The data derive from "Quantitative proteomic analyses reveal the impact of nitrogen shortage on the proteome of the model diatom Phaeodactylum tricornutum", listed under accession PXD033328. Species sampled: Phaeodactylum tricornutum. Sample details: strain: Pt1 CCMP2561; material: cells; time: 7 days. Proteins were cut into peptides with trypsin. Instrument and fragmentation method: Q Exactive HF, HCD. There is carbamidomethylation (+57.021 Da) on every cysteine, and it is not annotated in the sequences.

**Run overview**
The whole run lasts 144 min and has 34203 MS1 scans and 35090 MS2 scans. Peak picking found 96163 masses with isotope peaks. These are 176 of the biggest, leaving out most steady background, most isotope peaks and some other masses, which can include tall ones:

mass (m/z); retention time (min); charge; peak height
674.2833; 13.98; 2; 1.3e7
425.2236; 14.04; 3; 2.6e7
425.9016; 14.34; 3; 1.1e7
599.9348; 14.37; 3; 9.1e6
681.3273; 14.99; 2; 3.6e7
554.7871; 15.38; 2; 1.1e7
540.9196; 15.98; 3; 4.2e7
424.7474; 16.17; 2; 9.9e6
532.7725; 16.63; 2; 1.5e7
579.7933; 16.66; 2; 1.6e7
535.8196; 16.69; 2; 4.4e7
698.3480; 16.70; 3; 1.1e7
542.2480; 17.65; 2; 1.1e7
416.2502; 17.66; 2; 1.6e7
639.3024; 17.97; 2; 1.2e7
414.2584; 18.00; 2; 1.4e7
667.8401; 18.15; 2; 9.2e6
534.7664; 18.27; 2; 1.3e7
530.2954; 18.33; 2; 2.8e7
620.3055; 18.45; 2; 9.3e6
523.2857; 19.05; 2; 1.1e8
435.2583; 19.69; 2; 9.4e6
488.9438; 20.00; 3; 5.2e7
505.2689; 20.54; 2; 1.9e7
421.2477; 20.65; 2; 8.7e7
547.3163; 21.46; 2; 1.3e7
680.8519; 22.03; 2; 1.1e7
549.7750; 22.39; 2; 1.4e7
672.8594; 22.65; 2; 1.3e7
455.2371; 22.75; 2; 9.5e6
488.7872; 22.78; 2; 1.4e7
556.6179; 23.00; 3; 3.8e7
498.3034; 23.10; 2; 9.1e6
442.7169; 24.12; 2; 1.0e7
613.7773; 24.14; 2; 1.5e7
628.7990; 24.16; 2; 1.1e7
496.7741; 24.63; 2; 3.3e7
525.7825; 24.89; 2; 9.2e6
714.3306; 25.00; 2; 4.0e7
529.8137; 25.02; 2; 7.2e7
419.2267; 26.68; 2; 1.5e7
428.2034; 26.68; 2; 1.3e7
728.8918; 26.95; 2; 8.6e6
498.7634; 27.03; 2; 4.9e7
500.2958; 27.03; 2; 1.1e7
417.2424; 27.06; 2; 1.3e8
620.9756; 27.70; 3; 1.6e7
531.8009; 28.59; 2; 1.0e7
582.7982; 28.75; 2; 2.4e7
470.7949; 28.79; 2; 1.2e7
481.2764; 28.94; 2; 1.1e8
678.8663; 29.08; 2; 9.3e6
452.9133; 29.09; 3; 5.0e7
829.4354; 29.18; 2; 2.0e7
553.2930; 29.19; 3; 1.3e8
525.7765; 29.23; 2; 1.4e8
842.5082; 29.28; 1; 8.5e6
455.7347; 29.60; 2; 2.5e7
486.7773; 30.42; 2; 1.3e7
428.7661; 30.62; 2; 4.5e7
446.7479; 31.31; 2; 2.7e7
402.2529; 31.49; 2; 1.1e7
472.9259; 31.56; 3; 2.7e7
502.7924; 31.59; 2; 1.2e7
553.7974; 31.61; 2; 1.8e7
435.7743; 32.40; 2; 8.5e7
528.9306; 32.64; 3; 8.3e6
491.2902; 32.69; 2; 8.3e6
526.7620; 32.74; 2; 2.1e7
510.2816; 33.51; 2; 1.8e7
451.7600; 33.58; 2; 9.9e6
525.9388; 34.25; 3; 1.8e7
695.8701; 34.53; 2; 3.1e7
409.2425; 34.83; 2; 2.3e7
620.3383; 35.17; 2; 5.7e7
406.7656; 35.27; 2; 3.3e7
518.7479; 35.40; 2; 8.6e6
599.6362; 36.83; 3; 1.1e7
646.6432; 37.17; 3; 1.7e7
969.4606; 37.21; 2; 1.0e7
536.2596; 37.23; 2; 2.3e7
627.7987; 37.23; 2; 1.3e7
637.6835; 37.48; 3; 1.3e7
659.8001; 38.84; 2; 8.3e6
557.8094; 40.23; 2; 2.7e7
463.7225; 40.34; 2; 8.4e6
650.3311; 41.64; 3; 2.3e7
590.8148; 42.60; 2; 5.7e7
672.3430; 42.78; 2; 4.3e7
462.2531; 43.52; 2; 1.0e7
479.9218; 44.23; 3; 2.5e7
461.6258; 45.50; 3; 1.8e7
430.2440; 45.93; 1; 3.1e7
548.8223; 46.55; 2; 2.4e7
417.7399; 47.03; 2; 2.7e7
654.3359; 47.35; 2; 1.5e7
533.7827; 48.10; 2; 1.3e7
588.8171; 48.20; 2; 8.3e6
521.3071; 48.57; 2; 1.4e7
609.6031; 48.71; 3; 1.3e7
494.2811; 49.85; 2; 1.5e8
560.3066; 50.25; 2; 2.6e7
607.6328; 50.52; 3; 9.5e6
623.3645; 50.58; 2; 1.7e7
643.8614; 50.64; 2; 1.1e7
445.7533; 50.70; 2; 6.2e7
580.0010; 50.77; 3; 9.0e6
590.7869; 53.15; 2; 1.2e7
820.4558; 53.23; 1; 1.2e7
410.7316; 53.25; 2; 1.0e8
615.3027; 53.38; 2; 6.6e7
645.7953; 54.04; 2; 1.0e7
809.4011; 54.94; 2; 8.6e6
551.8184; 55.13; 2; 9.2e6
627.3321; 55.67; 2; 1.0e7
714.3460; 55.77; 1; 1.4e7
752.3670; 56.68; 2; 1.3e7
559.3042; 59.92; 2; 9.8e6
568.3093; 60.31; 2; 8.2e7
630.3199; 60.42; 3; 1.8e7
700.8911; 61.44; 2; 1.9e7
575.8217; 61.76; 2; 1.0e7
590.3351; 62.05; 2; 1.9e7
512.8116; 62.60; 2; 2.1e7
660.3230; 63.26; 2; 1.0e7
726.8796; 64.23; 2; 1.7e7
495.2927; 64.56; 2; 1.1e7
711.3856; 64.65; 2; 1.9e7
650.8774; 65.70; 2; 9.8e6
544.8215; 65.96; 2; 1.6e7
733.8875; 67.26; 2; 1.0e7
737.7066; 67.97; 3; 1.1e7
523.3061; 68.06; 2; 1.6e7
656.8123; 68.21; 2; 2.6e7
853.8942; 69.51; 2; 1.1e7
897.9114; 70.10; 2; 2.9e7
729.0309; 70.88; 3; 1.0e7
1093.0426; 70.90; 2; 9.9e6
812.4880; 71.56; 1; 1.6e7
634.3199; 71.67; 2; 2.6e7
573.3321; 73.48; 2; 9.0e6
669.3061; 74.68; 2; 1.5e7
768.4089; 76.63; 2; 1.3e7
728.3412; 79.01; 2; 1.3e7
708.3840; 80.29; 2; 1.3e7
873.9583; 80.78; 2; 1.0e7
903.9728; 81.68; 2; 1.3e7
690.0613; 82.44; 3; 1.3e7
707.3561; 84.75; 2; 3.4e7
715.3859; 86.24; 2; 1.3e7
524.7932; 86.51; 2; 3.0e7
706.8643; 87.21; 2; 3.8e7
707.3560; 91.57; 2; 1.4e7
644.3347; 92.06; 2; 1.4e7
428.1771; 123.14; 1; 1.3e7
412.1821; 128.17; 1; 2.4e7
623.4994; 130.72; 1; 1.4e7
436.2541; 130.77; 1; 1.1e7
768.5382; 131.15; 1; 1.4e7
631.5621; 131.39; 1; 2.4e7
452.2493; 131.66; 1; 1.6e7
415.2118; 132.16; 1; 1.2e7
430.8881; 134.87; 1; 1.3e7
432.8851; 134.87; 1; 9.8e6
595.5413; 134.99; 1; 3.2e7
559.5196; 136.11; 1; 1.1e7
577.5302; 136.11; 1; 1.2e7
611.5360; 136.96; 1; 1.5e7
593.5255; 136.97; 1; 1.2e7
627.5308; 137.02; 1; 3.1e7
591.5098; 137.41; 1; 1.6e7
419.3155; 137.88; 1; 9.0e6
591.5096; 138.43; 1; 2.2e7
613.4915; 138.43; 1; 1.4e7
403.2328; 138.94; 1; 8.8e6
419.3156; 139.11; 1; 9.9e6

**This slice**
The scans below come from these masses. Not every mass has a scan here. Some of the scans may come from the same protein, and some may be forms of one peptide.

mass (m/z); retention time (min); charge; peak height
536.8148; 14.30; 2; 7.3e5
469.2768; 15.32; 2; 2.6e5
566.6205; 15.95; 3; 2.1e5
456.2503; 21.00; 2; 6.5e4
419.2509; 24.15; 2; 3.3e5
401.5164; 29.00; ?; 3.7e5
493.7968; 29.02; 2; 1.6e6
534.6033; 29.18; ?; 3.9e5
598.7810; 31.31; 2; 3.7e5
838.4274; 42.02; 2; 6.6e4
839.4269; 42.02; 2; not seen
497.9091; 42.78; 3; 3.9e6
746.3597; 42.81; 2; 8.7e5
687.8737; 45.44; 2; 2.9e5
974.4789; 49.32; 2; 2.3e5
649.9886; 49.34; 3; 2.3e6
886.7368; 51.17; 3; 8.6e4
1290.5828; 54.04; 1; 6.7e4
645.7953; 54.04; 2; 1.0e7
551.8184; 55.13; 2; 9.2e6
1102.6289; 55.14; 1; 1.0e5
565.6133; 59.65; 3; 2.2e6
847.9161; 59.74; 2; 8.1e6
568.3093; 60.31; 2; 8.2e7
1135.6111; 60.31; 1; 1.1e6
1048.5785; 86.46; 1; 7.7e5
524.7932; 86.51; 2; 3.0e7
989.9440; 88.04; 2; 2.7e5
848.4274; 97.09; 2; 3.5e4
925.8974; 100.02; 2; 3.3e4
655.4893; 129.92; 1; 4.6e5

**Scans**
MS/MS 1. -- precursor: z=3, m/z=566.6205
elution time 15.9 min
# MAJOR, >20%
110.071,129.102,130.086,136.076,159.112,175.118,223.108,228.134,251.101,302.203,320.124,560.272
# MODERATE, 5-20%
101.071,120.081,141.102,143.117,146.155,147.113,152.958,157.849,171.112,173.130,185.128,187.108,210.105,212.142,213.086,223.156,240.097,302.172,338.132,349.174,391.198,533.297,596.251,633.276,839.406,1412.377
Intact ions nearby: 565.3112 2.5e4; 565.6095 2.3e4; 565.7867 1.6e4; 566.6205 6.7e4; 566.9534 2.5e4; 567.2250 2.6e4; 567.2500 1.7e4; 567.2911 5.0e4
Candidate sequences: {"(pyro)-QQQQHLLAAHEQQR": "90%"}
Fragment annotation:
mz,ion
175.118,y1
560.272,y4
349.174,y5^2
839.406,y7
533.297,y9^2
240.097,b2
633.276,b5
101.071,immonium Q
110.071,immonium H

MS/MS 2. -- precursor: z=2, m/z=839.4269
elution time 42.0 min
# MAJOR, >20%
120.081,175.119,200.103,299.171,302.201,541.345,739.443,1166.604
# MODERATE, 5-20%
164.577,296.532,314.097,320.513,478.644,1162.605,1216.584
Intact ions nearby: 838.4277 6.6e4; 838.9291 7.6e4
Candidate sequences: {"AQVFQSM(ox)EPTPVAVR as its M+2 isotope": "85%"}
Fragment annotation:
mz,ion
175.119,y1
541.345,y5
739.443,y7
200.103,b2
299.171,b3
120.081,immonium F

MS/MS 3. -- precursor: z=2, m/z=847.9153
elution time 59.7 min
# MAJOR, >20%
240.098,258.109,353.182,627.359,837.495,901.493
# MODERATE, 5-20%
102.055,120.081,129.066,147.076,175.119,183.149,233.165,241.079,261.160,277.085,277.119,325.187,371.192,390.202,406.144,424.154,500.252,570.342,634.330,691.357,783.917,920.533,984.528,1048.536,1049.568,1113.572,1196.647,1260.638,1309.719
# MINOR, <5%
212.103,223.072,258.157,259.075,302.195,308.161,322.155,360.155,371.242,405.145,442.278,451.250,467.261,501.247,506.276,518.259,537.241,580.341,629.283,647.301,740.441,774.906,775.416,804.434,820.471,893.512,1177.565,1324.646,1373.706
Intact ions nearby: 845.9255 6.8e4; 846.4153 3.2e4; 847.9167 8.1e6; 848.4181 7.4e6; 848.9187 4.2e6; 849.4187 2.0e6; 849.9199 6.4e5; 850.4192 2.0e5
Candidate sequences: {"EQIFEM(ox)PIGGAAIM(ox)R": "99%"}
Fragment annotation:
mz,ion
175.119,y1
322.155,y2
506.276,y4
634.330,y6
691.357,y7
804.434,y8
901.493,y9
451.250,y9^2
1048.536,y10
1177.565,y11
1324.646,y12
258.109,b2
371.192,b3
518.259,b4
647.301,b5
258.157,y2-64
371.242,y3-64
442.278,y4-64
627.359,y7-64
740.441,y8-64
837.495,y9-64
984.528,y10-64
1113.572,y11-64
1260.638,y12-64
240.098,b2-18
241.079,b2-17
353.182,b3-18
500.252,b4-18
102.055,a1
325.187,int PIGG
390.202,int IFE
406.144,int FEM(ox)-18
424.154,int FEM(ox)
467.261,int PIGGAA
537.241,int IFEM(ox)
120.081,immonium F

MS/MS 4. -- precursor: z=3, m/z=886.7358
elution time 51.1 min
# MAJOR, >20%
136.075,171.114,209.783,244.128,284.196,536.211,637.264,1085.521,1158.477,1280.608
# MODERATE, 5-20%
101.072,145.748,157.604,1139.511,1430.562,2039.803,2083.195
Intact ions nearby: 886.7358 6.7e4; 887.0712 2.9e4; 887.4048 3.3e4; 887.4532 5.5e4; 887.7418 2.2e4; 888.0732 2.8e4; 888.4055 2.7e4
Candidate sequences: {"LGQGGYAGLAHASGM(ox)LAEGTYTCDNK": "60%"}
Fragment annotation:
mz,ion
536.211,y4
637.264,y5
1158.477,y10
171.114,b2
244.128,y2-17
101.072,immonium Q
136.075,immonium Y

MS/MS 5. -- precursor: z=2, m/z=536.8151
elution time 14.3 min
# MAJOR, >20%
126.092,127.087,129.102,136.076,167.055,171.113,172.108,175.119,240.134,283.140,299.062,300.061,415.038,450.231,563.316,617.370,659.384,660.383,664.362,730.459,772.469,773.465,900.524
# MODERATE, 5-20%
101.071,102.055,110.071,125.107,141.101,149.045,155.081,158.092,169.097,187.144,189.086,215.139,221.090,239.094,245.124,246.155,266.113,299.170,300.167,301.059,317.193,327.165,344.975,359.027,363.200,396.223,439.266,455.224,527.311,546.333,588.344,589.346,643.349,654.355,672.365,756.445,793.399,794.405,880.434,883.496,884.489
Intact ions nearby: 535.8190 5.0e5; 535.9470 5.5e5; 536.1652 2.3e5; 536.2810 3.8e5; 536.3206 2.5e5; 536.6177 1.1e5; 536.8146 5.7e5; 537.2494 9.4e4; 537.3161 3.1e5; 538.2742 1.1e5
Candidate sequences: {"VALEAMVLAR": "65%"}
Fragment annotation:
mz,ion
175.119,y1
246.155,y2
589.346,y5
660.383,y6
171.113,b2
158.092,y1-17
884.489,y8-18
102.055,immonium E
Probably co-isolated: KAPAASQASETLSTSR (3+, m/z 535.61): y3 363.200, b5 439.266, y4 450.231, y5 563.316, b7 654.355, y6 664.362, y7 793.399, y8 880.434

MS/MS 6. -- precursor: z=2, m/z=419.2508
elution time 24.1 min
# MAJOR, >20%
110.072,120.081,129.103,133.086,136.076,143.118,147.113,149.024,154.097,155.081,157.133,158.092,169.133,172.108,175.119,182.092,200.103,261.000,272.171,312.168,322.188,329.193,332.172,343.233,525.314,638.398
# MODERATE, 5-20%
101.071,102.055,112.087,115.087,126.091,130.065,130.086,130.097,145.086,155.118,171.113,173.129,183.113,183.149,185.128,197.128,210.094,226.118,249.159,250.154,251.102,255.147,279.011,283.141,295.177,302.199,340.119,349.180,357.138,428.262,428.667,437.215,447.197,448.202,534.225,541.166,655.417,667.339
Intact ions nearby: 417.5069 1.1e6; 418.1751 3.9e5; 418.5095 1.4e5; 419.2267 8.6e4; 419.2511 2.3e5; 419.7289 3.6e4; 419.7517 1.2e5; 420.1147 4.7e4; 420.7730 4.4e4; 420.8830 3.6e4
Candidate sequences: {"QALPVPGR": "99%"}
Fragment annotation:
mz,ion
175.119,y1
329.193,y3
428.262,y4
525.314,y5
638.398,y6
200.103,b2
158.092,y1-17
312.168,y3-17
182.092,b2-18
295.177,b3-18
101.071,a1
172.108,a2
112.087,immonium R-17

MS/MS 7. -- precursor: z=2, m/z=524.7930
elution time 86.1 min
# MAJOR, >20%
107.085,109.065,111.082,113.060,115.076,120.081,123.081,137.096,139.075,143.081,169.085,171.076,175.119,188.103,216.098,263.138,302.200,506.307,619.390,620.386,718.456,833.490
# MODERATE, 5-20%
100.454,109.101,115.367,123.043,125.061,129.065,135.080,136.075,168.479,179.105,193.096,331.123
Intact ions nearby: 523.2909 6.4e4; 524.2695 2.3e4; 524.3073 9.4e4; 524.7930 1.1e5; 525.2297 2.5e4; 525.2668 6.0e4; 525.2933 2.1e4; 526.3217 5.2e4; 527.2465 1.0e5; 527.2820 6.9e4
Candidate sequences: {"NTDVLALFR": "99%"}
Fragment annotation:
mz,ion
175.119,y1
506.307,y4
619.390,y5
718.456,y6
833.490,y7
216.098,b2
331.123,b3
188.103,a2
120.081,immonium F

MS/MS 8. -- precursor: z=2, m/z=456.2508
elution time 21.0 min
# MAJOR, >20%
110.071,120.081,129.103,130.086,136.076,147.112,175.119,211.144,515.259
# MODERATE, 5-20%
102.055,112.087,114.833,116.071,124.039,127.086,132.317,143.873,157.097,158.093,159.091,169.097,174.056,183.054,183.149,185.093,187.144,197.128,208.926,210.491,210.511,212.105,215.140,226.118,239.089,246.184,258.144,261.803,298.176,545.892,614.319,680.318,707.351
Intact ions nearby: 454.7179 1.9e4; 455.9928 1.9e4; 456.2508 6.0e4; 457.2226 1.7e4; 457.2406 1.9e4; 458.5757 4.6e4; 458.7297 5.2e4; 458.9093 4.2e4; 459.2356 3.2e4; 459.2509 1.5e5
Candidate sequences: {"SPLVPGADR": "60%"}
Fragment annotation:
mz,ion
175.119,y1
515.259,y5
614.319,y6
185.093,b2
298.176,b3
158.093,y1-17
157.097,a2
226.118,int PGA
112.087,immonium R-17

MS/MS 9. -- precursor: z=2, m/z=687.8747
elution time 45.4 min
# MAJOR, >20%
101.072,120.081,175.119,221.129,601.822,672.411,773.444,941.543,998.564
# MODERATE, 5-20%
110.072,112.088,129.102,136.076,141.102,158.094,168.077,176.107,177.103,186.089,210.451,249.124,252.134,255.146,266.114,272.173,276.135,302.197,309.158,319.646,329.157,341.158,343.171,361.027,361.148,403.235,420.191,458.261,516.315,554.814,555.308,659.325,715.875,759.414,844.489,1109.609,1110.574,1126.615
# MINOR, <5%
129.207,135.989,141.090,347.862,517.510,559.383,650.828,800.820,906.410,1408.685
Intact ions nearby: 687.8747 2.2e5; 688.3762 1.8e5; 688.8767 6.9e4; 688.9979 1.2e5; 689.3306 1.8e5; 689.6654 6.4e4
Candidate sequences: {"TFQGPATGVIVER": "99%"}
Fragment annotation:
mz,ion
175.119,y1
403.235,y3
516.315,y4
672.411,y6
773.444,y7
844.489,y8
941.543,y9
998.564,y10
1126.615,y11
249.124,b2
158.094,y1-17
554.814,y11-18^2
555.308,y11-17^2
221.129,a2
186.089,int QG
276.135,int FQ
101.072,immonium Q
112.088,immonium R-17
120.081,immonium F

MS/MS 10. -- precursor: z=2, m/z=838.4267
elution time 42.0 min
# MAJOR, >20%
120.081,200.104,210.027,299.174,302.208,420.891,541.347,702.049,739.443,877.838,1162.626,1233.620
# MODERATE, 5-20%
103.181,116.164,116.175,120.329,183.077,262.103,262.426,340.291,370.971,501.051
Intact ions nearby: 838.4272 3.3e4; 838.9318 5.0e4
Candidate sequences: {"AQVFQSM(ox)EPTPVAVR": "90%"}
Fragment annotation:
mz,ion
541.347,y5
739.443,y7
200.104,b2
299.174,b3
183.077,b2-17
120.081,immonium F

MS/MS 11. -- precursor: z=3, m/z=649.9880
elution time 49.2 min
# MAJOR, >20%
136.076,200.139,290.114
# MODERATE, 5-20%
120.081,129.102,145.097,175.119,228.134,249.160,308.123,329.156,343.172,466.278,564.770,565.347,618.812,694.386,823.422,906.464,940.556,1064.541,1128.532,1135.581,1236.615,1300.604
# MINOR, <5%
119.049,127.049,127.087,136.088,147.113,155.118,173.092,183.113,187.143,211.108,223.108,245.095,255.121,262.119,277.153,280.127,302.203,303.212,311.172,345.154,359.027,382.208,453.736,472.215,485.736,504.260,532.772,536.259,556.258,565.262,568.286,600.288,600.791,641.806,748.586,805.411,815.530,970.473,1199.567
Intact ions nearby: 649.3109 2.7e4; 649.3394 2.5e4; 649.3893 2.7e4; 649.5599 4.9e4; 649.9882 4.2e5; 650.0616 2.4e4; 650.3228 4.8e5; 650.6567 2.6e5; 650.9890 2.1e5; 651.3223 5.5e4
Candidate sequences: {"GSYLNITAGTM(ox)EEVYKR": "99%"}
Fragment annotation:
mz,ion
175.119,y1
303.212,y2
466.278,y3
565.347,y4
694.386,y5
823.422,y6
970.473,y7
485.736,y7^2
536.259,y8^2
1128.532,y9
564.770,y9^2
1199.567,y10
600.288,y10^2
1300.604,y11
308.123,b3
805.411,y6-18
906.464,y7-64
453.736,y7-64^2
504.260,y8-64^2
1064.541,y9-64
532.772,y9-64^2
556.258,y9-17^2
568.286,y10-64^2
1236.615,y11-64
641.806,y11-18^2
127.049,b2-18
290.114,b3-18
280.127,a3
145.097,int TA-28
173.092,int TA
200.139,int LN-28
228.134,int LN
249.160,int YL-28
277.153,int YL
136.076,immonium Y

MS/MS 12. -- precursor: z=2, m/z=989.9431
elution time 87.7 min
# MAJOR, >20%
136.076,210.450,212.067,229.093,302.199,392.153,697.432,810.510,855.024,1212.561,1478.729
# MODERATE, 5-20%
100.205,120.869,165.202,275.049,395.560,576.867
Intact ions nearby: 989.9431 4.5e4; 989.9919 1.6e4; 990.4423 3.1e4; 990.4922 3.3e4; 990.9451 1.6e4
Candidate sequences: {"NNYLDFGWDTFSEDKK": "60%"}
Fragment annotation:
mz,ion
1212.561,y10
229.093,b2
392.153,b3
212.067,b2-17
136.076,immonium Y

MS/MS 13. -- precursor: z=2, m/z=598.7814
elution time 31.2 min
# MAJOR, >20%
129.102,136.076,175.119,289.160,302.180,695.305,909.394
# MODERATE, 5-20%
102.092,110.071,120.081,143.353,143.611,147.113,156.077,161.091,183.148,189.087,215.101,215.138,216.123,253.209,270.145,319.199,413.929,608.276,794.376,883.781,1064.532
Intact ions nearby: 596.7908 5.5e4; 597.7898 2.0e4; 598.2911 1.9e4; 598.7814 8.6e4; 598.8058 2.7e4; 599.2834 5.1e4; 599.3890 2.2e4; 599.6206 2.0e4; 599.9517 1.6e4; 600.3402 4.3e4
Candidate sequences: {"STVDVSFGDNR": "99%"}
Fragment annotation:
mz,ion
175.119,y1
289.160,y2
608.276,y5
695.305,y6
794.376,y7
909.394,y8
189.087,b2
270.145,b3-18
161.091,a2
120.081,immonium F

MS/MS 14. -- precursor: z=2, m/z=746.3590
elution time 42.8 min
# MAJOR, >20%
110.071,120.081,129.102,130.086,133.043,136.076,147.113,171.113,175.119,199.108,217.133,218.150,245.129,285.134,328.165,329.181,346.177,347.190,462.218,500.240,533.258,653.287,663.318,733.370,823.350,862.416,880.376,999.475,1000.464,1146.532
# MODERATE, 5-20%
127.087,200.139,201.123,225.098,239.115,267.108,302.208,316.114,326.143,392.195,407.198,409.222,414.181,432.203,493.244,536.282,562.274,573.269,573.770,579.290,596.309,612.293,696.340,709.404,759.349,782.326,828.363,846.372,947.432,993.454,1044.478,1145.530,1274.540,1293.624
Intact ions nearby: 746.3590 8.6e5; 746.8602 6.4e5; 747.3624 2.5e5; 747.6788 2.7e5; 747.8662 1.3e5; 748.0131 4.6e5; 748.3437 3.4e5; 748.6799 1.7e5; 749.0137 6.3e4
Candidate sequences: {"TPFFHESIADEAK": "99%"}
Fragment annotation:
mz,ion
147.113,y1
218.150,y2
347.190,y3
462.218,y4
533.258,y5
733.370,y7
862.416,y8
999.475,y9
500.240,y9^2
1146.532,y10
573.770,y10^2
1293.624,y11
199.108,b2
346.177,b3
493.244,b4
759.349,b6
846.372,b7
1145.530,b10
573.269,b10^2
129.102,y1-18
130.086,y1-17
200.139,y2-18
201.123,y2-17
329.181,y3-18
328.165,b3-18
612.293,b5-18
828.363,b7-18
171.113,a2
217.133,int PF-28
239.115,int HE-28
245.129,int PF
267.108,int HE
285.134,int FH
316.114,int ADE
392.195,int PFF
432.203,int FFH
110.071,immonium H
120.081,immonium F

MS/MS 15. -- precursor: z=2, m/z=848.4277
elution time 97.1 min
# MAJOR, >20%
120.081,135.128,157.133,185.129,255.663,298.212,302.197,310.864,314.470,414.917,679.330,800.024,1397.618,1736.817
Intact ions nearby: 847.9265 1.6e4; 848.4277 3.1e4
Candidate sequences: {"AIIFIDEVDSLCGSR as its M+1 isotope": "45%"}
Fragment annotation:
mz,ion
679.330,y6
1397.618,y12
185.129,b2
298.212,b3
157.133,a2
120.081,immonium F

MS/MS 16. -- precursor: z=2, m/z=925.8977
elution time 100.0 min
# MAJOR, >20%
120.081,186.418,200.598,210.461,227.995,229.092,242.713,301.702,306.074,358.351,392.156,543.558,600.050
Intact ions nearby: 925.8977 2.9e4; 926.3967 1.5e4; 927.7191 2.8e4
Candidate sequences: {"NNYLDFGWDTFSEDK": "60%"}
Fragment annotation:
mz,ion
229.092,b2
392.156,b3
120.081,immonium F

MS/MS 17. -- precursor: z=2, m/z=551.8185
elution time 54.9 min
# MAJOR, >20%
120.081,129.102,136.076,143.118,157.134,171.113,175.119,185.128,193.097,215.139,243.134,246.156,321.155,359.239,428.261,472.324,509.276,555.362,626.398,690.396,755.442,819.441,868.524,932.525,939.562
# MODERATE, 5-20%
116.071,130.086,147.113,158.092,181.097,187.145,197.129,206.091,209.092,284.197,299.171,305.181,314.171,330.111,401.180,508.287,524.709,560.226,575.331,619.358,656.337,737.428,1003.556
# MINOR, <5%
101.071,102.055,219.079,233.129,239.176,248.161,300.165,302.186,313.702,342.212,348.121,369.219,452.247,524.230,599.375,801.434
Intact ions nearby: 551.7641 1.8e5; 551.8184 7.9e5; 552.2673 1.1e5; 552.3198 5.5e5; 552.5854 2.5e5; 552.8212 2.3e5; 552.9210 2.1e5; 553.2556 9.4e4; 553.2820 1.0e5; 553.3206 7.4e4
Candidate sequences: {"VALEAM(ox)ILAR": "99%"}
Fragment annotation:
mz,ion
175.119,y1
246.156,y2
359.239,y3
472.324,y4
619.358,y5
690.396,y6
819.441,y7
932.525,y8
1003.556,y9
171.113,b2
284.197,b3
158.092,y1-17
342.212,y3-17
555.362,y5-64
626.398,y6-64
755.442,y7-64
801.434,y7-18
868.524,y8-64
939.562,y9-64
143.118,a2
314.171,int ALE
330.111,int EAM(ox)-18
348.121,int EAM(ox)
102.055,immonium E

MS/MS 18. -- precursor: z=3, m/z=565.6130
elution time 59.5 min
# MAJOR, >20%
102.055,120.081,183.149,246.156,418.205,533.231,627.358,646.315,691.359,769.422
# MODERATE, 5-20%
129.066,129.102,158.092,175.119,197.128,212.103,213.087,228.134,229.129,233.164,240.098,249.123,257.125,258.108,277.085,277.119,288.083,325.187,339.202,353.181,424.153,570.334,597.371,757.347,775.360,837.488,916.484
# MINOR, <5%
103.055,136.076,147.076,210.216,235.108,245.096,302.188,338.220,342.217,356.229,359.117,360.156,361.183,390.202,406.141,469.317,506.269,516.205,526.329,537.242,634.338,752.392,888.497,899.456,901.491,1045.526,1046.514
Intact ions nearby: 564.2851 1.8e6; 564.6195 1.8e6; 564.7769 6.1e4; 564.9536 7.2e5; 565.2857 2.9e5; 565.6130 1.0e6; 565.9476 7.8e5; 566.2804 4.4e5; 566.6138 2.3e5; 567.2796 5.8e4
The same neutral mass as scan 3, at another charge and at about the same time. Shared peaks include scan 3's b2, y1, y4, y6, y7 and y9.
Candidate sequences: {"EQIFEM(ox)PIGGAAIM(ox)R": "90%"}
Fragment annotation:
mz,ion
175.119,y1
506.269,y4
634.338,y6
691.359,y7
901.491,y9
258.108,b2
158.092,y1-17
418.205,y3-17
570.334,y6-64
627.358,y7-64
240.098,b2-18
353.181,b3-18
102.055,a1
228.134,int IGG
257.125,int GGAA
325.187,int PIGG
390.202,int IFE
406.141,int FEM(ox)-18
424.153,int FEM(ox)
537.242,int IFEM(ox)
120.081,immonium F

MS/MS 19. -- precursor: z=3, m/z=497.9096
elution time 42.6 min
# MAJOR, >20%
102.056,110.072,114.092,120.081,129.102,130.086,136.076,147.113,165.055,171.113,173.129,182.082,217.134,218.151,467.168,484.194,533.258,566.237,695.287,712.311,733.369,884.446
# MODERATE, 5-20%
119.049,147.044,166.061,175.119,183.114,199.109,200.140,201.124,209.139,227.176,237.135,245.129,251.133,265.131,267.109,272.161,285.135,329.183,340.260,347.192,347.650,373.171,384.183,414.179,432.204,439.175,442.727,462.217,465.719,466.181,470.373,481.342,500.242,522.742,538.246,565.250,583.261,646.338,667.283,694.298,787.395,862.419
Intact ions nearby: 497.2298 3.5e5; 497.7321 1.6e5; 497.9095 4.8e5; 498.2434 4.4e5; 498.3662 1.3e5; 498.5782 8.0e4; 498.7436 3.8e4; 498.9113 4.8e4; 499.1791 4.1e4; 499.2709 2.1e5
Same neutral mass as scan 14, at another charge and at about the same time. Recurring here: scan 14's y1, y2, y3, y4, y5, y7, y8 and y9^2.
Candidate sequences: {"TPFFHESIADEAK": "99%"}
Fragment annotation:
mz,ion
147.113,y1
218.151,y2
347.192,y3
462.217,y4
533.258,y5
646.338,y6
733.369,y7
862.419,y8
500.242,y9^2
199.109,b2
129.102,y1-18
130.086,y1-17
200.140,y2-18
201.124,y2-17
329.183,y3-18
171.113,a2
272.161,int SIA
414.179,int FHE
432.204,int FFH
102.056,immonium E
110.072,immonium H
120.081,immonium F

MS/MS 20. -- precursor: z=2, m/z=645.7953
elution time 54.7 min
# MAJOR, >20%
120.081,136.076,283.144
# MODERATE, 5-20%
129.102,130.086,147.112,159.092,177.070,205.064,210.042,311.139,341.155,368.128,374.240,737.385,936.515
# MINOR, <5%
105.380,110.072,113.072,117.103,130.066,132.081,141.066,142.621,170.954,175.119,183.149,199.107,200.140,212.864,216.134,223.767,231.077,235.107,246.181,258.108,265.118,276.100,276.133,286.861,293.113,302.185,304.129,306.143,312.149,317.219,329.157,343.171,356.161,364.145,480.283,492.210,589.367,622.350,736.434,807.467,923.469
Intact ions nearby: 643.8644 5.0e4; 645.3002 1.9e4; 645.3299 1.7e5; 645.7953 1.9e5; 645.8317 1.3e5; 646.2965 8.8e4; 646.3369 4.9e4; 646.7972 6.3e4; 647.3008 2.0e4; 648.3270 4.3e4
Candidate sequences: {"M(ox)GYWDAAYAVK": "99%"}
Fragment annotation:
mz,ion
147.112,y1
246.181,y2
317.219,y3
480.283,y4
622.350,y6
737.385,y7
923.469,y8
205.064,b2
368.128,b3
129.102,y1-18
130.086,y1-17
141.066,b2-64
304.129,b3-64
177.070,a2
235.107,int AY
258.108,int DAA
306.143,int AAY
136.076,immonium Y
159.092,immonium W

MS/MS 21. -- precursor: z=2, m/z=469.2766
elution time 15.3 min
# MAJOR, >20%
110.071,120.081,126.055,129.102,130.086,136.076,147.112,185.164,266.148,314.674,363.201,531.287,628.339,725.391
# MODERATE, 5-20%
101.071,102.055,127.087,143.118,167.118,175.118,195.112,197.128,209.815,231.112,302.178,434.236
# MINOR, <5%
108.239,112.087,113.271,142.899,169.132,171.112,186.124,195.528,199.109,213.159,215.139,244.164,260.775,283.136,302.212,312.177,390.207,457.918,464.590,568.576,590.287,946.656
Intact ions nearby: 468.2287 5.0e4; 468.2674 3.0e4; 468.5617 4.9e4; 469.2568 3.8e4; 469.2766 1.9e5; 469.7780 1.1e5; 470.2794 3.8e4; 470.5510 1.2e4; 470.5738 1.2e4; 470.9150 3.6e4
Candidate sequences: {"IVPPPTASR": "99%"}
Fragment annotation:
mz,ion
175.118,y1
434.236,y4
531.287,y5
266.148,y5^2
628.339,y6
314.674,y6^2
725.391,y7
363.201,y7^2
213.159,b2
185.164,a2
167.118,int PP-28
169.132,int VP-28
171.112,int PT-28
195.112,int PP
197.128,int VP
199.109,int PT
112.087,immonium R-17

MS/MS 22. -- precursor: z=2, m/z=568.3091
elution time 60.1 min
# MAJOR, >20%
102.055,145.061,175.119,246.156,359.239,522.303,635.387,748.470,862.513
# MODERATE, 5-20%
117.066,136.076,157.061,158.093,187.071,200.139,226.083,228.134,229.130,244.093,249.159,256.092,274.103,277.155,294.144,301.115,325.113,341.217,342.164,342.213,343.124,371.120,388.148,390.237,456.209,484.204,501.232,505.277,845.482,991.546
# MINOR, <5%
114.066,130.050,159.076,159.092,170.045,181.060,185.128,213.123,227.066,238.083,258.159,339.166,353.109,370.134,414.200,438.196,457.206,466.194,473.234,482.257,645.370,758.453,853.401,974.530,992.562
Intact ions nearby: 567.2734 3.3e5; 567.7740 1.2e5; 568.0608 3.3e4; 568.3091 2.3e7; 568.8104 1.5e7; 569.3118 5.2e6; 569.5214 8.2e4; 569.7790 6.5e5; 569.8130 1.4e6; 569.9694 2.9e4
Candidate sequences: {"SGENLLYLAR": "99%"}
Fragment annotation:
mz,ion
175.119,y1
246.156,y2
359.239,y3
522.303,y4
635.387,y5
748.470,y6
862.513,y7
145.061,b2
274.103,b3
388.148,b4
501.232,b5
158.093,y1-17
229.130,y2-17
342.213,y3-17
505.277,y4-17
845.482,y7-17
974.530,y8-17
256.092,b3-18
370.134,b4-18
371.120,b4-17
484.204,b5-17
117.066,a2
473.234,a5
159.076,int GE-28
185.128,int LA
187.071,int GE
200.139,int NL-28
226.083,int EN-18
228.134,int NL
244.093,int EN
249.159,int LY-28
277.155,int LY
301.115,int GEN
341.217,int NLL
390.237,int LLY
414.200,int GENL
102.055,immonium E
136.076,immonium Y

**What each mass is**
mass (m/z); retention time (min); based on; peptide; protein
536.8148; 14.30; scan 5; VALEAMVLAR (uncertain); a variant or close relative of rbcL, if the peptide is right
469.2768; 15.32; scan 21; IVPPPTASR; Catalase (A0A8J9X883)
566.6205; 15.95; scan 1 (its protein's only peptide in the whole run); (pyro)-QQQQHLLAAHEQQR; Uncharacterized protein (A0A8J9X274) (rests on one peptide)
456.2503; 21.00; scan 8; SPLVPGADR (uncertain); DIX domain-containing protein (B7FWM1), if the peptide is right
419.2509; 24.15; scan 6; QALPVPGR; DIX domain-containing protein (B7FWM1)
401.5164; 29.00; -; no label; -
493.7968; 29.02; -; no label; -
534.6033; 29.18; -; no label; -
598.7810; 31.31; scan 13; STVDVSFGDNR; CSD domain-containing protein (B7G5B5)
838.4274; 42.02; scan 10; AQVFQSM(ox)EPTPVAVR; Catalase (A0A8J9X883)
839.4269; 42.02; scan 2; AQVFQSM(ox)EPTPVAVR as its M+2 isotope; Catalase (A0A8J9X883)
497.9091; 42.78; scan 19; TPFFHESIADEAK; CSD domain-containing protein (B7G5B5)
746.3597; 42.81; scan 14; TPFFHESIADEAK; CSD domain-containing protein (B7G5B5)
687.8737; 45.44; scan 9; TFQGPATGVIVER; rbcL
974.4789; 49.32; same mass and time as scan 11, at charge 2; GSYLNITAGTM(ox)EEVYKR; rbcL
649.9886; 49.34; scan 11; GSYLNITAGTM(ox)EEVYKR; rbcL
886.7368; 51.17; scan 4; LGQGGYAGLAHASGM(ox)LAEGTYTCDNK (uncertain); CSD domain-containing protein (B7G5B5), if the peptide is right
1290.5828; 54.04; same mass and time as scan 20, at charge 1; M(ox)GYWDAAYAVK; rbcL
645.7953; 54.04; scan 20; M(ox)GYWDAAYAVK; rbcL
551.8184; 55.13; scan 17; VALEAM(ox)ILAR; rbcL
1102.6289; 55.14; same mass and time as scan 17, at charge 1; VALEAM(ox)ILAR; rbcL
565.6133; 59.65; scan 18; EQIFEM(ox)PIGGAAIM(ox)R; psaD
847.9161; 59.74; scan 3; EQIFEM(ox)PIGGAAIM(ox)R; psaD
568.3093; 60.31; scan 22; SGENLLYLAR; psaD
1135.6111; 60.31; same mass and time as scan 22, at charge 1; SGENLLYLAR; psaD
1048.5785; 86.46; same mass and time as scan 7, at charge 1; NTDVLALFR; rbcL
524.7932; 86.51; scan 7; NTDVLALFR; rbcL
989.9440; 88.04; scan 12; NNYLDFGWDTFSEDKK (uncertain); FCPA, if the peptide is right
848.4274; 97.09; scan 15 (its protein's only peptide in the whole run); AIIFIDEVDSLCGSR as its M+1 isotope (only a guess); vesicle-fusing ATPase (B7GCY6), if the peptide is right (rests on one peptide)
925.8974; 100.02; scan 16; NNYLDFGWDTFSEDK (uncertain); FCPA, if the peptide is right
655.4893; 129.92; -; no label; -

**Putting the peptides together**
- Scans 2, 10 and 21: 2 peptides of Catalase (PTTT1_LOCUS50403, A0A8J9X883). These scans cover residues 104-118 and 537-545 of its 566 residues.
- Scans 3, 18 and 22: 2 peptides of Photosystem I reaction center subunit II (psaD, A0A6B9XSC4). These scans cover residues 38-62 of its 139 residues.
- Scans 7, 9, 11, 17 and 20: 5 peptides of Ribulose bisphosphate carboxylase large chain (rbcL, Q9TK52). These scans cover residues 26-45, 151-163, 241-257 and 425-434 of its 490 residues. Scan 5 may belong here too.
- Scans 13, 14 and 19: 2 peptides of CSD domain-containing protein (PHATRDRAFT_47905, B7G5B5). These scans cover residues 131-143 and 157-167 of its 286 residues. Scan 4 may belong here too.